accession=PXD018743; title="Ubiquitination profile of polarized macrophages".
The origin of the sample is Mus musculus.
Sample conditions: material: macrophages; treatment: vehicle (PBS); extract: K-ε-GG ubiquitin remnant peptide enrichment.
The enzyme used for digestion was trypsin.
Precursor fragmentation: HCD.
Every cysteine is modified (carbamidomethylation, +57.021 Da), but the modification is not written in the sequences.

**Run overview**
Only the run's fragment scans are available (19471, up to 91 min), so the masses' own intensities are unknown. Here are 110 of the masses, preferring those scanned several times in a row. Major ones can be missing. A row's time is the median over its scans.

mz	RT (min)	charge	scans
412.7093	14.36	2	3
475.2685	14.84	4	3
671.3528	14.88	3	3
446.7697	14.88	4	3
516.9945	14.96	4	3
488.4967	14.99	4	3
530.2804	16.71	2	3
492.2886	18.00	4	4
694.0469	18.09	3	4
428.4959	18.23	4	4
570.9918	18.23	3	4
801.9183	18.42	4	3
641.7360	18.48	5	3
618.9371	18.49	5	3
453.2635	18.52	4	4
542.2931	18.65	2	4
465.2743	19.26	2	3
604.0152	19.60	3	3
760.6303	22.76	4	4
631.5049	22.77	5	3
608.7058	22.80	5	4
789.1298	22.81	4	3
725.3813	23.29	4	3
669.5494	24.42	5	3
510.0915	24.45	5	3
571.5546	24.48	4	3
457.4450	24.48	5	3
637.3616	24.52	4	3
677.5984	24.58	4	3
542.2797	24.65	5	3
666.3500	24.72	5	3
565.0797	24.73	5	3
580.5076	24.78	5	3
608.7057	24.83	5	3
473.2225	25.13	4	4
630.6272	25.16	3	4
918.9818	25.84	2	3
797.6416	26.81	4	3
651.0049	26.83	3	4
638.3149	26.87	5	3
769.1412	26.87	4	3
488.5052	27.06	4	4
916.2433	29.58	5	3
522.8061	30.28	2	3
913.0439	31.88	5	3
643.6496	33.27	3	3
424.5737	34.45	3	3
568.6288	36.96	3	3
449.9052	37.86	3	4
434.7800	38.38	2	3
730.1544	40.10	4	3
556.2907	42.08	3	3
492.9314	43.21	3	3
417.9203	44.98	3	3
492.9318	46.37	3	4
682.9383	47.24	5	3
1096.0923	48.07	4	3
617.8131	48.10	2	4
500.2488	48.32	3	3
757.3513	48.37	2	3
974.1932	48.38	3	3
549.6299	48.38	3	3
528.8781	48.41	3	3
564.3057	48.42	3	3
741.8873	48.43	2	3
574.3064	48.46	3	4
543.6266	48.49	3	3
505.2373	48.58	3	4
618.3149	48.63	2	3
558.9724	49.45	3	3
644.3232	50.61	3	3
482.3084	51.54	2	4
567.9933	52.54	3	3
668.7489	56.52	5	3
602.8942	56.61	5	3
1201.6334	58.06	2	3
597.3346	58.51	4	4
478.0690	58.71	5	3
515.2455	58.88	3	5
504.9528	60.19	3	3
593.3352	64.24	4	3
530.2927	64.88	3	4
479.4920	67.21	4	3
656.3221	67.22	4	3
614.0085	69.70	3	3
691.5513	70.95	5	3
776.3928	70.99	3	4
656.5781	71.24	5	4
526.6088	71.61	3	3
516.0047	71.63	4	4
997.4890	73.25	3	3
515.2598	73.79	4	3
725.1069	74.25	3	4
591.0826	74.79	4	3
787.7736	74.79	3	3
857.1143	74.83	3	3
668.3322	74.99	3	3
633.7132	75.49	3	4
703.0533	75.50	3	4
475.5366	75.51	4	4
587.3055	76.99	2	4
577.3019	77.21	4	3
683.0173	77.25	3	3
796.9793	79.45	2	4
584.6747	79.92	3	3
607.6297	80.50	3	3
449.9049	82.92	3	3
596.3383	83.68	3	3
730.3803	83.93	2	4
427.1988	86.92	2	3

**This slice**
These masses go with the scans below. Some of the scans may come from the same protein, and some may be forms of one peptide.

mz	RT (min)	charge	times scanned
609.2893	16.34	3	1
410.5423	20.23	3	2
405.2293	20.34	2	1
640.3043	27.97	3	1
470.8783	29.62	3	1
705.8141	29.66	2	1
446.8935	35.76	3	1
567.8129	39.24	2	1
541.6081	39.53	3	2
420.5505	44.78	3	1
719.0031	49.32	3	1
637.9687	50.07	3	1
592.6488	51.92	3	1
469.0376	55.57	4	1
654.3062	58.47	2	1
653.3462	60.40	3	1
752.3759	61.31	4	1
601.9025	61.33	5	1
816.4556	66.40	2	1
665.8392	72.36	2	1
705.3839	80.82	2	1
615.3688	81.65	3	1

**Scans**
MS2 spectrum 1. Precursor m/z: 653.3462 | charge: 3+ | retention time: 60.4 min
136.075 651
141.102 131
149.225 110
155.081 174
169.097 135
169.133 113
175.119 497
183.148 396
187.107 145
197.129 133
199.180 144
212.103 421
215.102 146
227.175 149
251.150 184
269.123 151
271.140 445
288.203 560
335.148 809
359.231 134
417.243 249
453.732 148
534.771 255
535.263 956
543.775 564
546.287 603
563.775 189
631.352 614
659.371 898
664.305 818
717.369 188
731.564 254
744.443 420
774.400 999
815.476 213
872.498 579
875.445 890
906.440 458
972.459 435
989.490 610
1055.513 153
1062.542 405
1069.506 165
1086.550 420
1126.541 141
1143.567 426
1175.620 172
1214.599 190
Peptide call: FK(gg)QLLAGPNTDLEELR
Estimated confidence: 0.90
Source protein: TBC1 domain family member 22A (Tbc1d22a, Q8R5A6)
Peak annotations:
136.075 651 n/a
141.102 131 n/a
149.225 110 n/a
155.081 174 int GP
169.097 135 n/a
169.133 113 n/a
175.119 497 y1
183.148 396 n/a
187.107 145 n/a
197.129 133 n/a
199.180 144 int LL-CO
212.103 421 int PN
215.102 146 n/a
227.175 149 int LL
251.150 184 n/a
269.123 151 int GPN
271.140 445 n/a
288.203 560 y2
335.148 809 n/a
359.231 134 n/a
417.243 249 y3
453.732 148 n/a
534.771 255 y9-H2O++
535.263 956 y9-NH3++
543.775 564 y9++
546.287 603 y4
563.775 189 y10-NH3++
631.352 614 b4
659.371 898 y5
664.305 818 n/a
717.369 188 n/a
731.564 254 n/a
744.443 420 b5
774.400 999 y6
815.476 213 b6
872.498 579 b7
875.445 890 y7
906.440 458 n/a
972.459 435 y8-NH3
989.490 610 y8
1055.513 153 n/a
1062.542 405 n/a
1069.506 165 y9-NH3
1086.550 420 y9
1126.541 141 y10-NH3
1143.567 426 y10
1175.620 172 n/a
1214.599 190 y11

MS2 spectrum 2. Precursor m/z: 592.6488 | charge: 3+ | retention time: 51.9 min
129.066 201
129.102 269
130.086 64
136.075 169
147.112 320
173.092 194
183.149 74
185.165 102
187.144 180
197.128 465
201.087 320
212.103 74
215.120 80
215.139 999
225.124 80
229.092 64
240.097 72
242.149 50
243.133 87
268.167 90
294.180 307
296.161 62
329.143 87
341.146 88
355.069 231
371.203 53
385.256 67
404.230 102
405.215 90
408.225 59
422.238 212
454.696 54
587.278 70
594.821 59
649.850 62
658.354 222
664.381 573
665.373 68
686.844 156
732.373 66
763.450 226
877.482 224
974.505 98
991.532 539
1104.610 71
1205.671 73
Peptide call: ELAEQTLNNVK(gg)QFK
Estimated confidence: 0.99
Source protein: ATP-dependent RNA helicase DDX1 (Ddx1, Q91VR5)
Peak annotations:
129.066 201 n/a
129.102 269 y1-H2O
130.086 64 y1-NH3
136.075 169 n/a
147.112 320 y1
173.092 194 int AE-CO
183.149 74 n/a
185.165 102 n/a
187.144 180 n/a
197.128 465 n/a
201.087 320 int AE
212.103 74 n/a
215.120 80 n/a
215.139 999 a2
225.124 80 b2-H2O
229.092 64 int NN
240.097 72 n/a
242.149 50 n/a
243.133 87 b2
268.167 90 n/a
294.180 307 y2
296.161 62 b3-H2O
329.143 87 int AEQ
341.146 88 n/a
355.069 231 n/a
371.203 53 int K(gg)Q
385.256 67 n/a
404.230 102 y3-H2O
405.215 90 y3-NH3
408.225 59 n/a
422.238 212 y3
454.696 54 n/a
587.278 70 n/a
594.821 59 y9-NH3++
649.850 62 n/a
658.354 222 y10-H2O++
664.381 573 y4
665.373 68 n/a
686.844 156 n/a
732.373 66 n/a
763.450 226 y5
877.482 224 y6
974.505 98 y7-NH3
991.532 539 y7
1104.610 71 y8
1205.671 73 y9

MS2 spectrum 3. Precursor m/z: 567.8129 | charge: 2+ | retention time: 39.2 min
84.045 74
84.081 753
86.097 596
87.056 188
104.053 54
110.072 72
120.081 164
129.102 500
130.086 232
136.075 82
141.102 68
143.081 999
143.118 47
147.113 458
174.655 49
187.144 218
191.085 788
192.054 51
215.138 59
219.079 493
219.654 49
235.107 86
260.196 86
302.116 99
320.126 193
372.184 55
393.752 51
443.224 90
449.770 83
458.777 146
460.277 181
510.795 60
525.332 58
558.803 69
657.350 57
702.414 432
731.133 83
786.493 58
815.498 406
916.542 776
Peptide call: SMTLK(gg)EAIK
Estimated confidence: 0.99
Source protein: Proteasome subunit alpha type-5 (Psma5, Q9Z2U1)
Peak annotations:
84.045 74 immonium E-H2O
84.081 753 immonium K-NH3
86.097 596 immonium L/I
87.056 188 n/a
104.053 54 immonium M
110.072 72 n/a
120.081 164 n/a
129.102 500 y1-H2O
130.086 232 y1-NH3
136.075 82 n/a
141.102 68 n/a
143.081 999 n/a
143.118 47 n/a
147.113 458 y1
174.655 49 n/a
187.144 218 int TL-CO
191.085 788 a2
192.054 51 n/a
215.138 59 int TL
219.079 493 b2
219.654 49 n/a
235.107 86 n/a
260.196 86 y2
302.116 99 b3-H2O
320.126 193 b3
372.184 55 n/a
393.752 51 n/a
443.224 90 int K(gg)EA
449.770 83 y7-H2O++
458.777 146 y7++
460.277 181 y4
510.795 60 n/a
525.332 58 n/a
558.803 69 parent-H2O++
657.350 57 n/a
702.414 432 y5
731.133 83 n/a
786.493 58 n/a
815.498 406 y6
916.542 776 y7

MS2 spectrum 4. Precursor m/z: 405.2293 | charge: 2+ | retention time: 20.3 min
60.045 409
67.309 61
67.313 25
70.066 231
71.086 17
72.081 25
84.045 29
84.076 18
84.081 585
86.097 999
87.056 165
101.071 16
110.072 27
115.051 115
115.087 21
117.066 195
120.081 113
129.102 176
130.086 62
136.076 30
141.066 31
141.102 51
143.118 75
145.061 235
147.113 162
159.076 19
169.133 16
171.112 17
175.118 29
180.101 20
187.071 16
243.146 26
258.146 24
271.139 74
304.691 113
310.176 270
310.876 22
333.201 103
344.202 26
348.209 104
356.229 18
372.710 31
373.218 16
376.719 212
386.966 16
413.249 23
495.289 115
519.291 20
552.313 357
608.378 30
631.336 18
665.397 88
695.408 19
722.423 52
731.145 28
Peptide call: no reliable match

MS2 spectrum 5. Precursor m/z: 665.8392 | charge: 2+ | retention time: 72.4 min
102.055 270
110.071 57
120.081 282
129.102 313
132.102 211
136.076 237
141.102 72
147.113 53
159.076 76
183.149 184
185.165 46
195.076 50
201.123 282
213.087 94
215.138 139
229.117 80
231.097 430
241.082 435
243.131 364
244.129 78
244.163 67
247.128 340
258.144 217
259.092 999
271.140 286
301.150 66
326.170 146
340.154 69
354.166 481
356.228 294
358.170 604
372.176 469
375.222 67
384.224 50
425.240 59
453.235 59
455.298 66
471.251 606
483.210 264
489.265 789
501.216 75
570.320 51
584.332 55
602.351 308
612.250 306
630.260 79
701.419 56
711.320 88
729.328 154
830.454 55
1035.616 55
Peptide call: EELEEVIK(gg)DI
Estimated confidence: 0.99
Source protein: Proteasome subunit alpha type-5 (Psma5, Q9Z2U1)
Peak annotations:
102.055 270 a1
110.071 57 n/a
120.081 282 n/a
129.102 313 n/a
132.102 211 y1
136.076 237 n/a
141.102 72 n/a
147.113 53 n/a
159.076 76 n/a
183.149 184 n/a
185.165 46 n/a
195.076 50 n/a
201.123 282 n/a
213.087 94 n/a
215.138 139 int EL-CO
229.117 80 y2-H2O
231.097 430 a2
241.082 435 b2-H2O
243.131 364 int EL
244.129 78 n/a
244.163 67 n/a
247.128 340 y2
258.144 217 n/a
259.092 999 b2
271.140 286 n/a
301.150 66 n/a
326.170 146 n/a
340.154 69 n/a
354.166 481 b3-H2O
356.228 294 int IK(gg)
358.170 604 int K(gg)D
372.176 469 b3
375.222 67 n/a
384.224 50 n/a
425.240 59 n/a
453.235 59 n/a
455.298 66 int VIK(gg)
471.251 606 y3-H2O
483.210 264 b4-H2O
489.265 789 y3
501.216 75 b4
570.320 51 int VIK(gg)D
584.332 55 n/a
602.351 308 y4
612.250 306 b5-H2O
630.260 79 b5
701.419 56 y5
711.320 88 b6-H2O
729.328 154 b6
830.454 55 y6
1035.616 55 n/a

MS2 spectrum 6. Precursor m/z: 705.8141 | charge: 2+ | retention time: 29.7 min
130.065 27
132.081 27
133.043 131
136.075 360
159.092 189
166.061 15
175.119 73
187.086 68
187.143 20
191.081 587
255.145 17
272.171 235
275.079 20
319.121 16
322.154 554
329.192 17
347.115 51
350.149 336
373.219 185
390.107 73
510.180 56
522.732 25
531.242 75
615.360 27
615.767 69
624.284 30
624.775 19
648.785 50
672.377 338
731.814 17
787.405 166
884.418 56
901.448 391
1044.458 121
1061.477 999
Peptide call: YWCNDGK(gg)TPR
Estimated confidence: 0.99
Source protein: Lysozyme C-2 (Lyz2, P08905) (or a close relative)
Peak annotations:
130.065 27 n/a
132.081 27 n/a
133.043 131 immonium C(cam)
136.075 360 immonium Y
159.092 189 immonium W
166.061 15 n/a
175.119 73 y1
187.086 68 n/a
187.143 20 n/a
191.081 587 n/a
255.145 17 y2-NH3
272.171 235 y2
275.079 20 int CN
319.121 16 int WC-CO
322.154 554 a2
329.192 17 n/a
347.115 51 int WC
350.149 336 b2
373.219 185 y3
390.107 73 int CND
510.180 56 b3
522.732 25 y8-NH3++
531.242 75 y8++
615.360 27 y4
615.767 69 y9-NH3++
624.284 30 y9++
624.775 19 n/a
648.785 50 n/a
672.377 338 y5
731.814 17 n/a
787.405 166 y6
884.418 56 y7-NH3
901.448 391 y7
1044.458 121 y8-NH3
1061.477 999 y8

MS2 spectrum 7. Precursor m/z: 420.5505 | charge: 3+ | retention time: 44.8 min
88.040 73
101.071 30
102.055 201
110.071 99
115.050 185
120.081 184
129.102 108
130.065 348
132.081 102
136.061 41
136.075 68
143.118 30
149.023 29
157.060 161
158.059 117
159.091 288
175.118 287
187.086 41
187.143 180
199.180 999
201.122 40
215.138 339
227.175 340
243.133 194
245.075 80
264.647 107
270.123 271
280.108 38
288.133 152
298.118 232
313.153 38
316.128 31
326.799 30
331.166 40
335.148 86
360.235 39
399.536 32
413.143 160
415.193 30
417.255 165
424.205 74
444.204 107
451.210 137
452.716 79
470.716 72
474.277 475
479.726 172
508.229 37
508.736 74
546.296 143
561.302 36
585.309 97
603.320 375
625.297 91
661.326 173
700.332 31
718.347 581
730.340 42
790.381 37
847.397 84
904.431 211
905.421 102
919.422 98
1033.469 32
Peptide call: LLEWDEGK(gg)R
Estimated confidence: 0.99
Source protein: Fibronectin type III domain-containing protein 3B (Fndc3b, Q6NWW9)
Peak annotations:
88.040 73 immonium D
101.071 30 n/a
102.055 201 immonium E
110.071 99 n/a
115.050 185 n/a
120.081 184 n/a
129.102 108 n/a
130.065 348 n/a
132.081 102 n/a
136.061 41 n/a
136.075 68 n/a
143.118 30 n/a
149.023 29 n/a
157.060 161 n/a
158.059 117 n/a
159.091 288 immonium W
175.118 287 y1
187.086 41 n/a
187.143 180 n/a
199.180 999 a2
201.122 40 n/a
215.138 339 int LE-CO
227.175 340 b2
243.133 194 int LE
245.075 80 int DE
264.647 107 n/a
270.123 271 n/a
280.108 38 n/a
288.133 152 int EW-CO
298.118 232 int EW-H2O
313.153 38 n/a
316.128 31 int EW
326.799 30 n/a
331.166 40 n/a
335.148 86 n/a
360.235 39 n/a
399.536 32 n/a
413.143 160 n/a
415.193 30 n/a
417.255 165 y2
424.205 74 n/a
444.204 107 y6-NH3++
451.210 137 n/a
452.716 79 y6++
470.716 72 n/a
474.277 475 y3
479.726 172 n/a
508.229 37 y7-H2O++
508.736 74 n/a
546.296 143 n/a
561.302 36 n/a
585.309 97 y4-H2O
603.320 375 y4
625.297 91 n/a
661.326 173 n/a
700.332 31 y5-H2O
718.347 581 y5
730.340 42 n/a
790.381 37 n/a
847.397 84 n/a
904.431 211 y6
905.421 102 n/a
919.422 98 n/a
1033.469 32 y7

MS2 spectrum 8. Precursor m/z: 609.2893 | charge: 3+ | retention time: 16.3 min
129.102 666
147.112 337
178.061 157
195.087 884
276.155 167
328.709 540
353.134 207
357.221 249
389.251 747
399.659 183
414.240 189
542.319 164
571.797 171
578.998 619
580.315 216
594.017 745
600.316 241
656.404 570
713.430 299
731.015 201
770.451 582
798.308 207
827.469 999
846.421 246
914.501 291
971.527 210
Peptide call: GHSGGSSGGGGGGSGGGPGIK(gg)K
Estimated confidence: 0.99
Source protein: Fibronectin type III domain-containing protein 3B (Fndc3b, Q6NWW9)
Peak annotations:
129.102 666 y1-H2O
147.112 337 y1
178.061 157 n/a
195.087 884 b2
276.155 167 n/a
328.709 540 y5++
353.134 207 n/a
357.221 249 y6++
389.251 747 y2
399.659 183 b11++
414.240 189 y8++
542.319 164 n/a
571.797 171 y13++
578.998 619 n/a
580.315 216 n/a
594.017 745 n/a
600.316 241 y14++
656.404 570 y5
713.430 299 y6
731.015 201 n/a
770.451 582 y7
798.308 207 b11
827.469 999 y8
846.421 246 n/a
914.501 291 y9
971.527 210 y10

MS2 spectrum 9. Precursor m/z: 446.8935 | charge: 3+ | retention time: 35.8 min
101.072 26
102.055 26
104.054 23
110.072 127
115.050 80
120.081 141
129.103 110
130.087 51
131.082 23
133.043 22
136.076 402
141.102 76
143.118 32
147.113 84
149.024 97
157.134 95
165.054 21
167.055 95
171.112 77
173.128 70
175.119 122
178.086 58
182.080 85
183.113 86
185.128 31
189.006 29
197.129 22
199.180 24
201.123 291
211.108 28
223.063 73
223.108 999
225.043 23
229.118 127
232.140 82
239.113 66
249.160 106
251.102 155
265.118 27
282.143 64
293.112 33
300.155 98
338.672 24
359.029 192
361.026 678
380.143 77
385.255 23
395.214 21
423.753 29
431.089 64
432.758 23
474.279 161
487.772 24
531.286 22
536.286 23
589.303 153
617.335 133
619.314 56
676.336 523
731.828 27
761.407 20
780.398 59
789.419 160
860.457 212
Peptide call: SYEVALSDK(gg)GR
Estimated confidence: 0.99
Source protein: Fibronectin type III domain-containing protein 3B (Fndc3b, Q6NWW9)
Peak annotations:
101.072 26 n/a
102.055 26 immonium E
104.054 23 n/a
110.072 127 n/a
115.050 80 n/a
120.081 141 n/a
129.103 110 n/a
130.087 51 n/a
131.082 23 n/a
133.043 22 n/a
136.076 402 immonium Y
141.102 76 n/a
143.118 32 int VA-CO
147.113 84 n/a
149.024 97 n/a
157.134 95 int AL-CO
165.054 21 n/a
167.055 95 n/a
171.112 77 int VA
173.128 70 int LS-CO
175.119 122 y1
178.086 58 n/a
182.080 85 n/a
183.113 86 int LS-H2O
185.128 31 int AL
189.006 29 n/a
197.129 22 n/a
199.180 24 n/a
201.123 291 int LS
211.108 28 int EV-H2O
223.063 73 n/a
223.108 999 a2
225.043 23 n/a
229.118 127 int EV
232.140 82 y2
239.113 66 n/a
249.160 106 n/a
251.102 155 b2
265.118 27 int YE-CO
282.143 64 int EVA-H2O
293.112 33 int YE
300.155 98 int EVA
338.672 24 y5++
359.029 192 n/a
361.026 678 n/a
380.143 77 b3
385.255 23 n/a
395.214 21 y6++
423.753 29 n/a
431.089 64 n/a
432.758 23 n/a
474.279 161 y3
487.772 24 n/a
531.286 22 n/a
536.286 23 n/a
589.303 153 y4
617.335 133 n/a
619.314 56 n/a
676.336 523 y5
731.828 27 n/a
761.407 20 n/a
780.398 59 n/a
789.419 160 y6
860.457 212 y7

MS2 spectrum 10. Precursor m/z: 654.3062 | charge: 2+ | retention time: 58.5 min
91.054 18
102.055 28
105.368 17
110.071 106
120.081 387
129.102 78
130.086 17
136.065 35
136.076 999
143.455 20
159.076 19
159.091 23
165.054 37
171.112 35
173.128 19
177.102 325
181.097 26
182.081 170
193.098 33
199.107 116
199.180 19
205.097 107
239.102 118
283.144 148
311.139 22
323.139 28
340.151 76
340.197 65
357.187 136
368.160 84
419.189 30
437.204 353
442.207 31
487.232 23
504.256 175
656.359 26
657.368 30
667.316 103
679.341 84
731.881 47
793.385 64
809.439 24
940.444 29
Peptide call: GFYFNK(gg)PTGY
Estimated confidence: 0.99
Source protein: Insulin-like growth factor 1 (Igf1, P05017)
Peak annotations:
91.054 18 n/a
102.055 28 n/a
105.368 17 n/a
110.071 106 n/a
120.081 387 immonium F
129.102 78 n/a
130.086 17 n/a
136.065 35 n/a
136.076 999 immonium Y
143.455 20 n/a
159.076 19 int TG
159.091 23 n/a
165.054 37 n/a
171.112 35 int PT-CO
173.128 19 n/a
177.102 325 a2
181.097 26 int PT-H2O
182.081 170 y1
193.098 33 n/a
199.107 116 int PT
199.180 19 n/a
205.097 107 b2
239.102 118 y2
283.144 148 int FY-CO
311.139 22 int FY
323.139 28 n/a
340.151 76 y3
340.197 65 int K(gg)P
357.187 136 int NK(gg)
368.160 84 b3
419.189 30 y4-H2O
437.204 353 y4
442.207 31 n/a
487.232 23 n/a
504.256 175 int FNK(gg)
656.359 26 n/a
657.368 30 n/a
667.316 103 int YFNK(gg)
679.341 84 y5
731.881 47 n/a
793.385 64 y6
809.439 24 n/a
940.444 29 y7

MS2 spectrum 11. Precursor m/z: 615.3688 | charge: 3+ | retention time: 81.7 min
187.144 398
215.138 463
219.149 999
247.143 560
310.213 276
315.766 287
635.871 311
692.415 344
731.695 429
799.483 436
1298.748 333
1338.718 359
Peptide call: FVLTILELSVRPSELK
Estimated confidence: 0.60
Source protein: Protein RRP5 homolog (Pdcd11, Q6NS46), if the peptide is right
Peak annotations:
187.144 398 int LT-CO
215.138 463 int LT
219.149 999 a2
247.143 560 b2
310.213 276 n/a
315.766 287 n/a
635.871 311 y11++
692.415 344 y12++
731.695 429 n/a
799.483 436 y14++
1298.748 333 n/a
1338.718 359 n/a

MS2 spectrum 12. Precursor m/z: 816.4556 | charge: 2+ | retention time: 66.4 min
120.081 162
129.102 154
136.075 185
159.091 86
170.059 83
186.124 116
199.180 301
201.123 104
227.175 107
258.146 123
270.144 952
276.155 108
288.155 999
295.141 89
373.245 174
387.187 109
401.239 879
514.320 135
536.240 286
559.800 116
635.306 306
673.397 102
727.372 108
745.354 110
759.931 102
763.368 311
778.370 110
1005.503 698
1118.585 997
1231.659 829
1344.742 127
Peptide call: SSLIILK(gg)QVMEEK
Estimated confidence: 0.99
Source protein: Proteasome subunit alpha type-5 (Psma5, Q9Z2U1)
Peak annotations:
120.081 162 n/a
129.102 154 y1-H2O
136.075 185 n/a
159.091 86 n/a
170.059 83 n/a
186.124 116 n/a
199.180 301 int LI-CO
201.123 104 int SL
227.175 107 int LI
258.146 123 y2-H2O
270.144 952 b3-H2O
276.155 108 y2
288.155 999 b3
295.141 89 n/a
373.245 174 a4
387.187 109 y3-H2O
401.239 879 b4
514.320 135 b5
536.240 286 y4
559.800 116 y8++
635.306 306 y5
673.397 102 n/a
727.372 108 n/a
745.354 110 y6-H2O
759.931 102 n/a
763.368 311 y6
778.370 110 n/a
1005.503 698 y7
1118.585 997 y8
1231.659 829 y9
1344.742 127 y10

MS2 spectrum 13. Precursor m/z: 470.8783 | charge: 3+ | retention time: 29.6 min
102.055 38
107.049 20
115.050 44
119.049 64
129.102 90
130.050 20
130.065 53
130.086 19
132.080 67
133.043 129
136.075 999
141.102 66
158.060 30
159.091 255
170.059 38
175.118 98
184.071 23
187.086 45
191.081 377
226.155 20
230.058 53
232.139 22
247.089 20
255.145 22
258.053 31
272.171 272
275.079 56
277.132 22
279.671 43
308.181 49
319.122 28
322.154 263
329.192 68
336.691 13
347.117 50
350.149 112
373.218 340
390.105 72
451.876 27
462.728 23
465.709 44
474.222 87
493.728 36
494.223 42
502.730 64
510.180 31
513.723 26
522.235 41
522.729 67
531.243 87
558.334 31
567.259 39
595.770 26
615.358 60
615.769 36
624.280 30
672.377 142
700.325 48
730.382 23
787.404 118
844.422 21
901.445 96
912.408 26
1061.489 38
Same neutral mass as scan 6, at another charge and at about the same time. The peaks in common include scan 6's y2, y3, y4, y5, y6, y7, y8++ and y9++.
Peptide call: YWCNDGK(gg)TPR
Estimated confidence: 0.99
Source protein: Lysozyme C-2 (Lyz2, P08905) (or a close relative)
Peak annotations:
102.055 38 n/a
107.049 20 n/a
115.050 44 n/a
119.049 64 n/a
129.102 90 n/a
130.050 20 n/a
130.065 53 n/a
130.086 19 n/a
132.080 67 n/a
133.043 129 immonium C(cam)
136.075 999 immonium Y
141.102 66 n/a
158.060 30 n/a
159.091 255 immonium W
170.059 38 n/a
175.118 98 y1
184.071 23 n/a
187.086 45 n/a
191.081 377 n/a
226.155 20 n/a
230.058 53 n/a
232.139 22 n/a
247.089 20 n/a
255.145 22 y2-NH3
258.053 31 n/a
272.171 272 y2
275.079 56 int CN
277.132 22 n/a
279.671 43 n/a
308.181 49 y4++
319.122 28 int WC-CO
322.154 263 a2
329.192 68 n/a
336.691 13 y5++
347.117 50 int WC
350.149 112 b2
373.218 340 y3
390.105 72 int CND
451.876 27 n/a
462.728 23 n/a
465.709 44 n/a
474.222 87 n/a
493.728 36 n/a
494.223 42 n/a
502.730 64 n/a
510.180 31 b3
513.723 26 n/a
522.235 41 y8-H2O++
522.729 67 y8-NH3++
531.243 87 y8++
558.334 31 n/a
567.259 39 n/a
595.770 26 n/a
615.358 60 y4
615.769 36 y9-NH3++
624.280 30 y9++
672.377 142 y5
700.325 48 n/a
730.382 23 n/a
787.404 118 y6
844.422 21 n/a
901.445 96 y7
912.408 26 n/a
1061.489 38 n/a

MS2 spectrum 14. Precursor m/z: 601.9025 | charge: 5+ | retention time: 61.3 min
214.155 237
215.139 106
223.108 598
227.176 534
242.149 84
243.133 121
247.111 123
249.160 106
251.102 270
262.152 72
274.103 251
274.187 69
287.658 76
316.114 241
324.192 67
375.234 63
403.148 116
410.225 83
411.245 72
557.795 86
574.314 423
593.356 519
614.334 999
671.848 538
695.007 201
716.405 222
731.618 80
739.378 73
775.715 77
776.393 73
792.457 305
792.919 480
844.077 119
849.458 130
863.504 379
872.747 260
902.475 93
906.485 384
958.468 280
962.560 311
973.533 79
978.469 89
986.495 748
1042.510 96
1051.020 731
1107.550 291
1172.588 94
Peptide call: IIYSGEELECNLK(gg)DLRPATDYHVR
Estimated confidence: 0.99
Source protein: Fibronectin type III domain-containing protein 3B (Fndc3b, Q6NWW9)
Peak annotations:
214.155 237 n/a
215.139 106 int EL-CO
223.108 598 int YS-CO
227.176 534 b2
242.149 84 n/a
243.133 121 int EL
247.111 123 n/a
249.160 106 n/a
251.102 270 int YS
262.152 72 n/a
274.103 251 int SGE
274.187 69 y2
287.658 76 y4++
316.114 241 int GEE
324.192 67 n/a
375.234 63 n/a
403.148 116 int SGEE
410.225 83 n/a
411.245 72 y3
557.795 86 y9++
574.314 423 y4
593.356 519 n/a
614.334 999 y10++
671.848 538 y11++
695.007 201 n/a
716.405 222 n/a
731.618 80 n/a
739.378 73 b18+++
775.715 77 n/a
776.393 73 n/a
792.457 305 n/a
792.919 480 y12++
844.077 119 n/a
849.458 130 y13++
863.504 379 n/a
872.747 260 y21+++
902.475 93 n/a
906.485 384 y14++
958.468 280 y8
962.560 311 n/a
973.533 79 n/a
978.469 89 n/a
986.495 748 y15++
1042.510 96 y16-NH3++
1051.020 731 y16++
1107.550 291 y17++
1172.588 94 n/a

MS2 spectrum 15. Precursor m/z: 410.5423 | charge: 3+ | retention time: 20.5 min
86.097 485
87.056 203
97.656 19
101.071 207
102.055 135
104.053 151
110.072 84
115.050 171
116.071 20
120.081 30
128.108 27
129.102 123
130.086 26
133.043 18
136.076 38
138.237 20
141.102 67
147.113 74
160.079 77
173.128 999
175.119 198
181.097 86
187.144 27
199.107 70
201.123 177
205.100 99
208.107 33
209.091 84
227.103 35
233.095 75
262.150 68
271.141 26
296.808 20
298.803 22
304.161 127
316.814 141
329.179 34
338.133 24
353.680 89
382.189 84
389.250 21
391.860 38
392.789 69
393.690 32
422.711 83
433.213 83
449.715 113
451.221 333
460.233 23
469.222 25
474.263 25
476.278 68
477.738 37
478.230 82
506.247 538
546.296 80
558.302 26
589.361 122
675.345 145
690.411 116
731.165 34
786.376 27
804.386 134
Peptide call: SIQPEEK(gg)ER
Estimated confidence: 0.99
Source protein: L-aminoadipate-semialdehyde dehydrogenase-phosphopantetheinyl transferase (Aasdhppt, Q9CQF6)
Peak annotations:
86.097 485 immonium L/I
87.056 203 n/a
97.656 19 n/a
101.071 207 immonium Q
102.055 135 immonium E
104.053 151 n/a
110.072 84 n/a
115.050 171 n/a
116.071 20 n/a
120.081 30 n/a
128.108 27 n/a
129.102 123 n/a
130.086 26 n/a
133.043 18 n/a
136.076 38 n/a
138.237 20 n/a
141.102 67 n/a
147.113 74 n/a
160.079 77 n/a
173.128 999 a2
175.119 198 y1
181.097 86 n/a
187.144 27 n/a
199.107 70 int PE-CO
201.123 177 b2
205.100 99 n/a
208.107 33 n/a
209.091 84 int PE-H2O
227.103 35 int PE
233.095 75 n/a
262.150 68 n/a
271.141 26 n/a
296.808 20 n/a
298.803 22 n/a
304.161 127 y2
316.814 141 n/a
329.179 34 b3
338.133 24 n/a
353.680 89 n/a
382.189 84 n/a
389.250 21 n/a
391.860 38 n/a
392.789 69 n/a
393.690 32 y5-H2O++
422.711 83 n/a
433.213 83 n/a
449.715 113 n/a
451.221 333 y6++
460.233 23 n/a
469.222 25 n/a
474.263 25 n/a
476.278 68 n/a
477.738 37 n/a
478.230 82 n/a
506.247 538 y7-H2O++
546.296 80 y3
558.302 26 n/a
589.361 122 n/a
675.345 145 y4
690.411 116 n/a
731.165 34 n/a
786.376 27 y5-H2O
804.386 134 y5

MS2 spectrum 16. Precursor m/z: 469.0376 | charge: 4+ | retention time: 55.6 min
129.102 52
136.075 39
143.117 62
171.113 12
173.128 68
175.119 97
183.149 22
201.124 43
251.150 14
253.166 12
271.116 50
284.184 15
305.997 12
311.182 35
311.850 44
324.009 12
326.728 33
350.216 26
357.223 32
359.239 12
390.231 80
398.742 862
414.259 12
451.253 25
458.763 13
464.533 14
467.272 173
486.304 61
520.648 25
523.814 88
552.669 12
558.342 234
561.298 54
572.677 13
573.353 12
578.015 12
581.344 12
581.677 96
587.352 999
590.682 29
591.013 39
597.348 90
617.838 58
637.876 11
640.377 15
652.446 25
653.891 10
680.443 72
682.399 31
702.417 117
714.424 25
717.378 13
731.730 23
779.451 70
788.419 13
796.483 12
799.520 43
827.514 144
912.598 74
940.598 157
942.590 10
Peptide call: LSLRPIFLHPGRPLTR
Estimated confidence: 0.99
Source protein: Protein RRP5 homolog (Pdcd11, Q6NS46)
Peak annotations:
129.102 52 n/a
136.075 39 n/a
143.117 62 n/a
171.113 12 n/a
173.128 68 a2
175.119 97 y1
183.149 22 n/a
201.124 43 b2
251.150 14 int LH
253.166 12 n/a
271.116 50 n/a
284.184 15 b5++
305.997 12 n/a
311.182 35 int PGR
311.850 44 y8+++
324.009 12 n/a
326.728 33 n/a
350.216 26 y6++
357.223 32 int SLR
359.239 12 n/a
390.231 80 y7-NH3++
398.742 862 y7++
414.259 12 b7++
451.253 25 n/a
458.763 13 y8-NH3++
464.533 14 parent-H2O++++
467.272 173 y8++
486.304 61 y4
520.648 25 y13+++
523.814 88 y9++
552.669 12 n/a
558.342 234 y14+++
561.298 54 n/a
572.677 13 n/a
573.353 12 n/a
578.015 12 n/a
581.344 12 n/a
581.677 96 n/a
587.352 999 y15+++
590.682 29 n/a
591.013 39 n/a
597.348 90 y10++
617.838 58 n/a
637.876 11 n/a
640.377 15 n/a
652.446 25 a6
653.891 10 y11++
680.443 72 b6
682.399 31 y6-NH3
702.417 117 y12++
714.424 25 n/a
717.378 13 n/a
731.730 23 n/a
779.451 70 y7-NH3
788.419 13 n/a
796.483 12 y7
799.520 43 a7
827.514 144 b7
912.598 74 a8
940.598 157 b8
942.590 10 n/a

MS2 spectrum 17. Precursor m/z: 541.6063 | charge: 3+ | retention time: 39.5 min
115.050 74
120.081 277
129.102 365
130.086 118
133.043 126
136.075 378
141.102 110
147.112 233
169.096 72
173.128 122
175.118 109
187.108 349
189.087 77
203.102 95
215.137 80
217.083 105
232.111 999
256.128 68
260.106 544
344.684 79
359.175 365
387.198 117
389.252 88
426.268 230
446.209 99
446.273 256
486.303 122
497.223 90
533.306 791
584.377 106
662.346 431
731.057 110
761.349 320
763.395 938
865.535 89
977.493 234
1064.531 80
Peptide call: CVVSSLDVTESGK(gg)K
Estimated confidence: 0.99
Source protein: Protein RRP5 homolog (Pdcd11, Q6NS46)
Peak annotations:
115.050 74 n/a
120.081 277 n/a
129.102 365 y1-H2O
130.086 118 y1-NH3
133.043 126 a1
136.075 378 n/a
141.102 110 n/a
147.112 233 y1
169.096 72 int VS-H2O
173.128 122 n/a
175.118 109 n/a
187.108 349 int VS
189.087 77 int ES-CO
203.102 95 n/a
215.137 80 n/a
217.083 105 int ES
232.111 999 a2
256.128 68 n/a
260.106 544 b2
344.684 79 n/a
359.175 365 b3
387.198 117 int SGK(gg)
389.252 88 y2
426.268 230 n/a
446.209 99 b4
446.273 256 y3
486.303 122 n/a
497.223 90 n/a
533.306 791 y4
584.377 106 n/a
662.346 431 y5
731.057 110 n/a
761.349 320 b7
763.395 938 y6
865.535 89 n/a
977.493 234 y8
1064.531 80 n/a

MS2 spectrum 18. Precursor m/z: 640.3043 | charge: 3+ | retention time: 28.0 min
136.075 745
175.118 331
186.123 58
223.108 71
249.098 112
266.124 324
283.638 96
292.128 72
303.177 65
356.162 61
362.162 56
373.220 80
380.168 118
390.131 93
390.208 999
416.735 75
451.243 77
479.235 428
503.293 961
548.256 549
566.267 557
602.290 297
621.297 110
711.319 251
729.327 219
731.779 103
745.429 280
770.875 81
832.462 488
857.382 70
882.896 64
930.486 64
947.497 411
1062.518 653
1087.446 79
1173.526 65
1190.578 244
Peptide call: HQNVSYQDDSK(gg)LSQR
Estimated confidence: 0.99
Source protein: L-aminoadipate-semialdehyde dehydrogenase-phosphopantetheinyl transferase (Aasdhppt, Q9CQF6)
Peak annotations:
136.075 745 immonium Y
175.118 331 y1
186.123 58 n/a
223.108 71 n/a
249.098 112 b2-NH3
266.124 324 b2
283.638 96 b5++
292.128 72 int YQ
303.177 65 y2
356.162 61 b6-H2O++
362.162 56 b3-H2O
373.220 80 y5++
380.168 118 b3
390.131 93 n/a
390.208 999 y3
416.735 75 y6++
451.243 77 a4
479.235 428 b4
503.293 961 y4
548.256 549 b5-H2O
566.267 557 b5
602.290 297 n/a
621.297 110 n/a
711.319 251 b6-H2O
729.327 219 b6
731.779 103 n/a
745.429 280 y5
770.875 81 n/a
832.462 488 y6
857.382 70 b7
882.896 64 n/a
930.486 64 n/a
947.497 411 y7
1062.518 653 y8
1087.446 79 b9
1173.526 65 n/a
1190.578 244 y9

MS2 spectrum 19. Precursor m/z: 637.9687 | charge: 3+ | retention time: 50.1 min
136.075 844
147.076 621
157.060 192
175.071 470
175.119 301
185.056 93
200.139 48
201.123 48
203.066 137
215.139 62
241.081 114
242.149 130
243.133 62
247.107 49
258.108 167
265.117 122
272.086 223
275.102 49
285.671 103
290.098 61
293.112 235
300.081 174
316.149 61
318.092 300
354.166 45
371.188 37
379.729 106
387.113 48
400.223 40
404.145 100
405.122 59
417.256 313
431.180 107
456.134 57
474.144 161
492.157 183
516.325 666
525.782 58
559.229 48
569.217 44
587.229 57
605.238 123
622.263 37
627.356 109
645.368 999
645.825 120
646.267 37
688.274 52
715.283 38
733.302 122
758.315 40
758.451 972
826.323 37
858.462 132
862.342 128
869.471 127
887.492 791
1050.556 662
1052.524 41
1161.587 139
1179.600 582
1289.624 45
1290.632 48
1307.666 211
Peptide call: SSDSDLQEYELEVK(gg)R
Estimated confidence: 0.98
Source protein: Fibronectin type III domain-containing protein 3B (Fndc3b, Q6NWW9)
Peak annotations:
136.075 844 immonium Y
147.076 621 a2
157.060 192 b2-H2O
175.071 470 b2
175.119 301 y1
185.056 93 int SD-H2O
200.139 48 n/a
201.123 48 n/a
203.066 137 int SD
215.139 62 int EL-CO
241.081 114 n/a
242.149 130 int LQ
243.133 62 int EL
247.107 49 n/a
258.108 167 int QE
265.117 122 int EY-CO
272.086 223 b3-H2O
275.102 49 int EY-H2O
285.671 103 n/a
290.098 61 b3
293.112 235 int EY
300.081 174 int DSD-H2O
316.149 61 int SDL
318.092 300 int DSD
354.166 45 n/a
371.188 37 n/a
379.729 106 y5++
387.113 48 n/a
400.223 40 n/a
404.145 100 n/a
405.122 59 int SDSD
417.256 313 y2
431.180 107 int DSDL
456.134 57 n/a
474.144 161 b5-H2O
492.157 183 b5
516.325 666 y3
525.782 58 y7++
559.229 48 n/a
569.217 44 n/a
587.229 57 b6-H2O
605.238 123 b6
622.263 37 n/a
627.356 109 y4-H2O
645.368 999 y4
645.825 120 y9-NH3++
646.267 37 n/a
688.274 52 n/a
715.283 38 b7-H2O
733.302 122 b7
758.315 40 n/a
758.451 972 y5
826.323 37 n/a
858.462 132 n/a
862.342 128 b8
869.471 127 n/a
887.492 791 y6
1050.556 662 y7
1052.524 41 n/a
1161.587 139 y8-H2O
1179.600 582 y8
1289.624 45 n/a
1290.632 48 y9-NH3
1307.666 211 y9

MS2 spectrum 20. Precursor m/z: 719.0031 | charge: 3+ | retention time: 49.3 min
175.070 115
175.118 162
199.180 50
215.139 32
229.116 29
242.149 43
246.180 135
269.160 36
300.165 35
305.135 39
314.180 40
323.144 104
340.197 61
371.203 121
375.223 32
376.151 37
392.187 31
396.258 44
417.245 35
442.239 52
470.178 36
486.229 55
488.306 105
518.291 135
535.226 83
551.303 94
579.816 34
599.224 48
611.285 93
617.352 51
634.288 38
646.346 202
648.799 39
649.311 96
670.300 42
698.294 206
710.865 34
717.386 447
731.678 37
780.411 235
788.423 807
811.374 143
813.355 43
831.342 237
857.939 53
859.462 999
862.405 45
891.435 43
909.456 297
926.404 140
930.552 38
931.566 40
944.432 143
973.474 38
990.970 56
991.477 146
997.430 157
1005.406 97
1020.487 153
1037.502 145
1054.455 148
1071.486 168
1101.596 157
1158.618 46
Peptide call: SSPK(gg)SSDSDLQEYELEVK
Estimated confidence: 0.99
Source protein: Fibronectin type III domain-containing protein 3B (Fndc3b, Q6NWW9)
Peak annotations:
175.070 115 b2
175.118 162 n/a
199.180 50 n/a
215.139 32 n/a
229.116 29 n/a
242.149 43 n/a
246.180 135 y2
269.160 36 n/a
300.165 35 n/a
305.135 39 n/a
314.180 40 n/a
323.144 104 n/a
340.197 61 n/a
371.203 121 n/a
375.223 32 y3
376.151 37 n/a
392.187 31 n/a
396.258 44 n/a
417.245 35 n/a
442.239 52 n/a
470.178 36 n/a
486.229 55 n/a
488.306 105 y4
518.291 135 n/a
535.226 83 n/a
551.303 94 n/a
579.816 34 n/a
599.224 48 n/a
611.285 93 n/a
617.352 51 y5
634.288 38 n/a
646.346 202 n/a
648.799 39 n/a
649.311 96 n/a
670.300 42 n/a
698.294 206 n/a
710.865 34 n/a
717.386 447 n/a
731.678 37 n/a
780.411 235 y6
788.423 807 n/a
811.374 143 n/a
813.355 43 n/a
831.342 237 n/a
857.939 53 n/a
859.462 999 n/a
862.405 45 n/a
891.435 43 y7-H2O
909.456 297 y7
926.404 140 n/a
930.552 38 n/a
931.566 40 n/a
944.432 143 n/a
973.474 38 n/a
990.970 56 y16++
991.477 146 n/a
997.430 157 n/a
1005.406 97 b9
1020.487 153 y8-NH3
1037.502 145 y8
1054.455 148 n/a
1071.486 168 n/a
1101.596 157 n/a
1158.618 46 n/a

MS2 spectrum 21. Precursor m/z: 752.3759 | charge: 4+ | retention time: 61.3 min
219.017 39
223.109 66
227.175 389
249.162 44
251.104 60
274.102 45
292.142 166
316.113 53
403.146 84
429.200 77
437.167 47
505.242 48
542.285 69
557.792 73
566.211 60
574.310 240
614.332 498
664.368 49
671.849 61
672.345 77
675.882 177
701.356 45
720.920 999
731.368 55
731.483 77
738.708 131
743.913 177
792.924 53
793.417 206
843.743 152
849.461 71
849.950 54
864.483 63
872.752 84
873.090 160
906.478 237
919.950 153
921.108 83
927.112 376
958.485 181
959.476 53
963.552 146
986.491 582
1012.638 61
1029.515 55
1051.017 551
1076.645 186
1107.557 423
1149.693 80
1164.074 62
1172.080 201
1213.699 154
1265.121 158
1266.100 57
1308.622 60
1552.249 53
Peptide call: IIYSGEELECNLK(gg)DLRPATDYHVR with an M+1 precursor
Estimated confidence: 0.99
Source protein: Fibronectin type III domain-containing protein 3B (Fndc3b, Q6NWW9)
Peak annotations:
219.017 39 n/a
223.109 66 int YS-CO
227.175 389 b2
249.162 44 n/a
251.104 60 int YS
274.102 45 int SGE
292.142 166 n/a
316.113 53 int GEE
403.146 84 int SGEE
429.200 77 int GEEL
437.167 47 int YSGE
505.242 48 n/a
542.285 69 n/a
557.792 73 y9++
566.211 60 n/a
574.310 240 y4
614.332 498 y10++
664.368 49 n/a
671.849 61 y11++
672.345 77 y11++ 13C
675.882 177 n/a
701.356 45 n/a
720.920 999 n/a
731.368 55 n/a
731.483 77 n/a
738.708 131 y17+++
743.913 177 n/a
792.924 53 y12++
793.417 206 n/a
843.743 152 y20+++
849.461 71 y13++
849.950 54 n/a
864.483 63 n/a
872.752 84 y21+++
873.090 160 y21+++ 13C
906.478 237 y14++
919.950 153 n/a
921.108 83 n/a
927.112 376 y22+++
958.485 181 y8
959.476 53 n/a
963.552 146 n/a
986.491 582 y15++
1012.638 61 n/a
1029.515 55 n/a
1051.017 551 y16++
1076.645 186 n/a
1107.557 423 y17++
1149.693 80 n/a
1164.074 62 n/a
1172.080 201 y18++
1213.699 154 n/a
1265.121 158 y20++
1266.100 57 n/a
1308.622 60 y21++
1552.249 53 n/a

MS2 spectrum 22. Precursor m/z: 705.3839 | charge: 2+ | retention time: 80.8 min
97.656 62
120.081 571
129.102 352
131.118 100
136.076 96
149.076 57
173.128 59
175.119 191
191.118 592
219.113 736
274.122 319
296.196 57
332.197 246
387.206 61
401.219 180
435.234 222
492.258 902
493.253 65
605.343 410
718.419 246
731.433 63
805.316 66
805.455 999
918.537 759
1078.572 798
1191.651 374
Peptide call: AFLCLSLIGPYR
Estimated confidence: 0.99
Source protein: Protein RRP5 homolog (Pdcd11, Q6NS46)
Peak annotations:
97.656 62 n/a
120.081 571 immonium F
129.102 352 n/a
131.118 100 n/a
136.076 96 immonium Y
149.076 57 n/a
173.128 59 n/a
175.119 191 y1
191.118 592 a2
219.113 736 b2
274.122 319 int LC
296.196 57 n/a
332.197 246 b3
387.206 61 int LCL
401.219 180 n/a
435.234 222 y3
492.258 902 y4
493.253 65 n/a
605.343 410 y5
718.419 246 y6
731.433 63 n/a
805.316 66 n/a
805.455 999 y7
918.537 759 y8
1078.572 798 y9
1191.651 374 y10

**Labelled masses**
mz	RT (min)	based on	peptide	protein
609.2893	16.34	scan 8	GHSGGSSGGGGGGSGGGPGIK(gg)K	Fndc3b
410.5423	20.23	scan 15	SIQPEEK(gg)ER	Aasdhppt
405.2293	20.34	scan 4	unassigned	-
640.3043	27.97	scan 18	HQNVSYQDDSK(gg)LSQR	Aasdhppt
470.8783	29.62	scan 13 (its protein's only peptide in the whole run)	YWCNDGK(gg)TPR	Lyz2 (or a close relative) (rests on one peptide)
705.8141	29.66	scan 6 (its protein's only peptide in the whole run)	YWCNDGK(gg)TPR	Lyz2 (or a close relative) (rests on one peptide)
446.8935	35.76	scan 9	SYEVALSDK(gg)GR	Fndc3b
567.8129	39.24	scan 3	SMTLK(gg)EAIK	Psma5
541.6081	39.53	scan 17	CVVSSLDVTESGK(gg)K	Pdcd11
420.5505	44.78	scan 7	LLEWDEGK(gg)R	Fndc3b
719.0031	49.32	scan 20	SSPK(gg)SSDSDLQEYELEVK	Fndc3b
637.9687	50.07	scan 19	SSDSDLQEYELEVK(gg)R	Fndc3b
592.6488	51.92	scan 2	ELAEQTLNNVK(gg)QFK	Ddx1
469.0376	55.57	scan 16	LSLRPIFLHPGRPLTR	Pdcd11
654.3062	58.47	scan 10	GFYFNK(gg)PTGY	Igf1
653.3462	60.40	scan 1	FK(gg)QLLAGPNTDLEELR	Tbc1d22a
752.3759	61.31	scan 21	IIYSGEELECNLK(gg)DLRPATDYHVR with an M+1 precursor	Fndc3b
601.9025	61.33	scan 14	IIYSGEELECNLK(gg)DLRPATDYHVR	Fndc3b
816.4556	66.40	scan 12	SSLIILK(gg)QVMEEK	Psma5
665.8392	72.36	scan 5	EELEEVIK(gg)DI	Psma5
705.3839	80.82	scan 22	AFLCLSLIGPYR	Pdcd11
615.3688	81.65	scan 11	FVLTILELSVRPSELK (uncertain)	Pdcd11, if the peptide is right

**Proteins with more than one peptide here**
- Scans 3, 5 and 12: 3 peptides of Proteasome subunit alpha type-5 (Psma5, Q9Z2U1). These scans cover residues 188-209 and 232-241 of its 241 residues.
- Scans 7, 8, 9, 14, 19, 20 and 21: 6 peptides of Fibronectin type III domain-containing protein 3B (Fndc3b, Q6NWW9). These scans cover residues 228-249, 256-274, 318-328, 334-357 and 416-424 of its 1207 residues.
- Scans 15 and 18: 2 peptides of L-aminoadipate-semialdehyde dehydrogenase-phosphopantetheinyl transferase (Aasdhppt, Q9CQF6). These scans cover residues 39-47 and 253-267 of its 309 residues.
- Scans 16, 17 and 22: 3 peptides of Protein RRP5 homolog (Pdcd11, Q6NS46). These scans cover residues 151-164, 343-358 and 1226-1237 of its 1862 residues. Scan 11 may belong here too.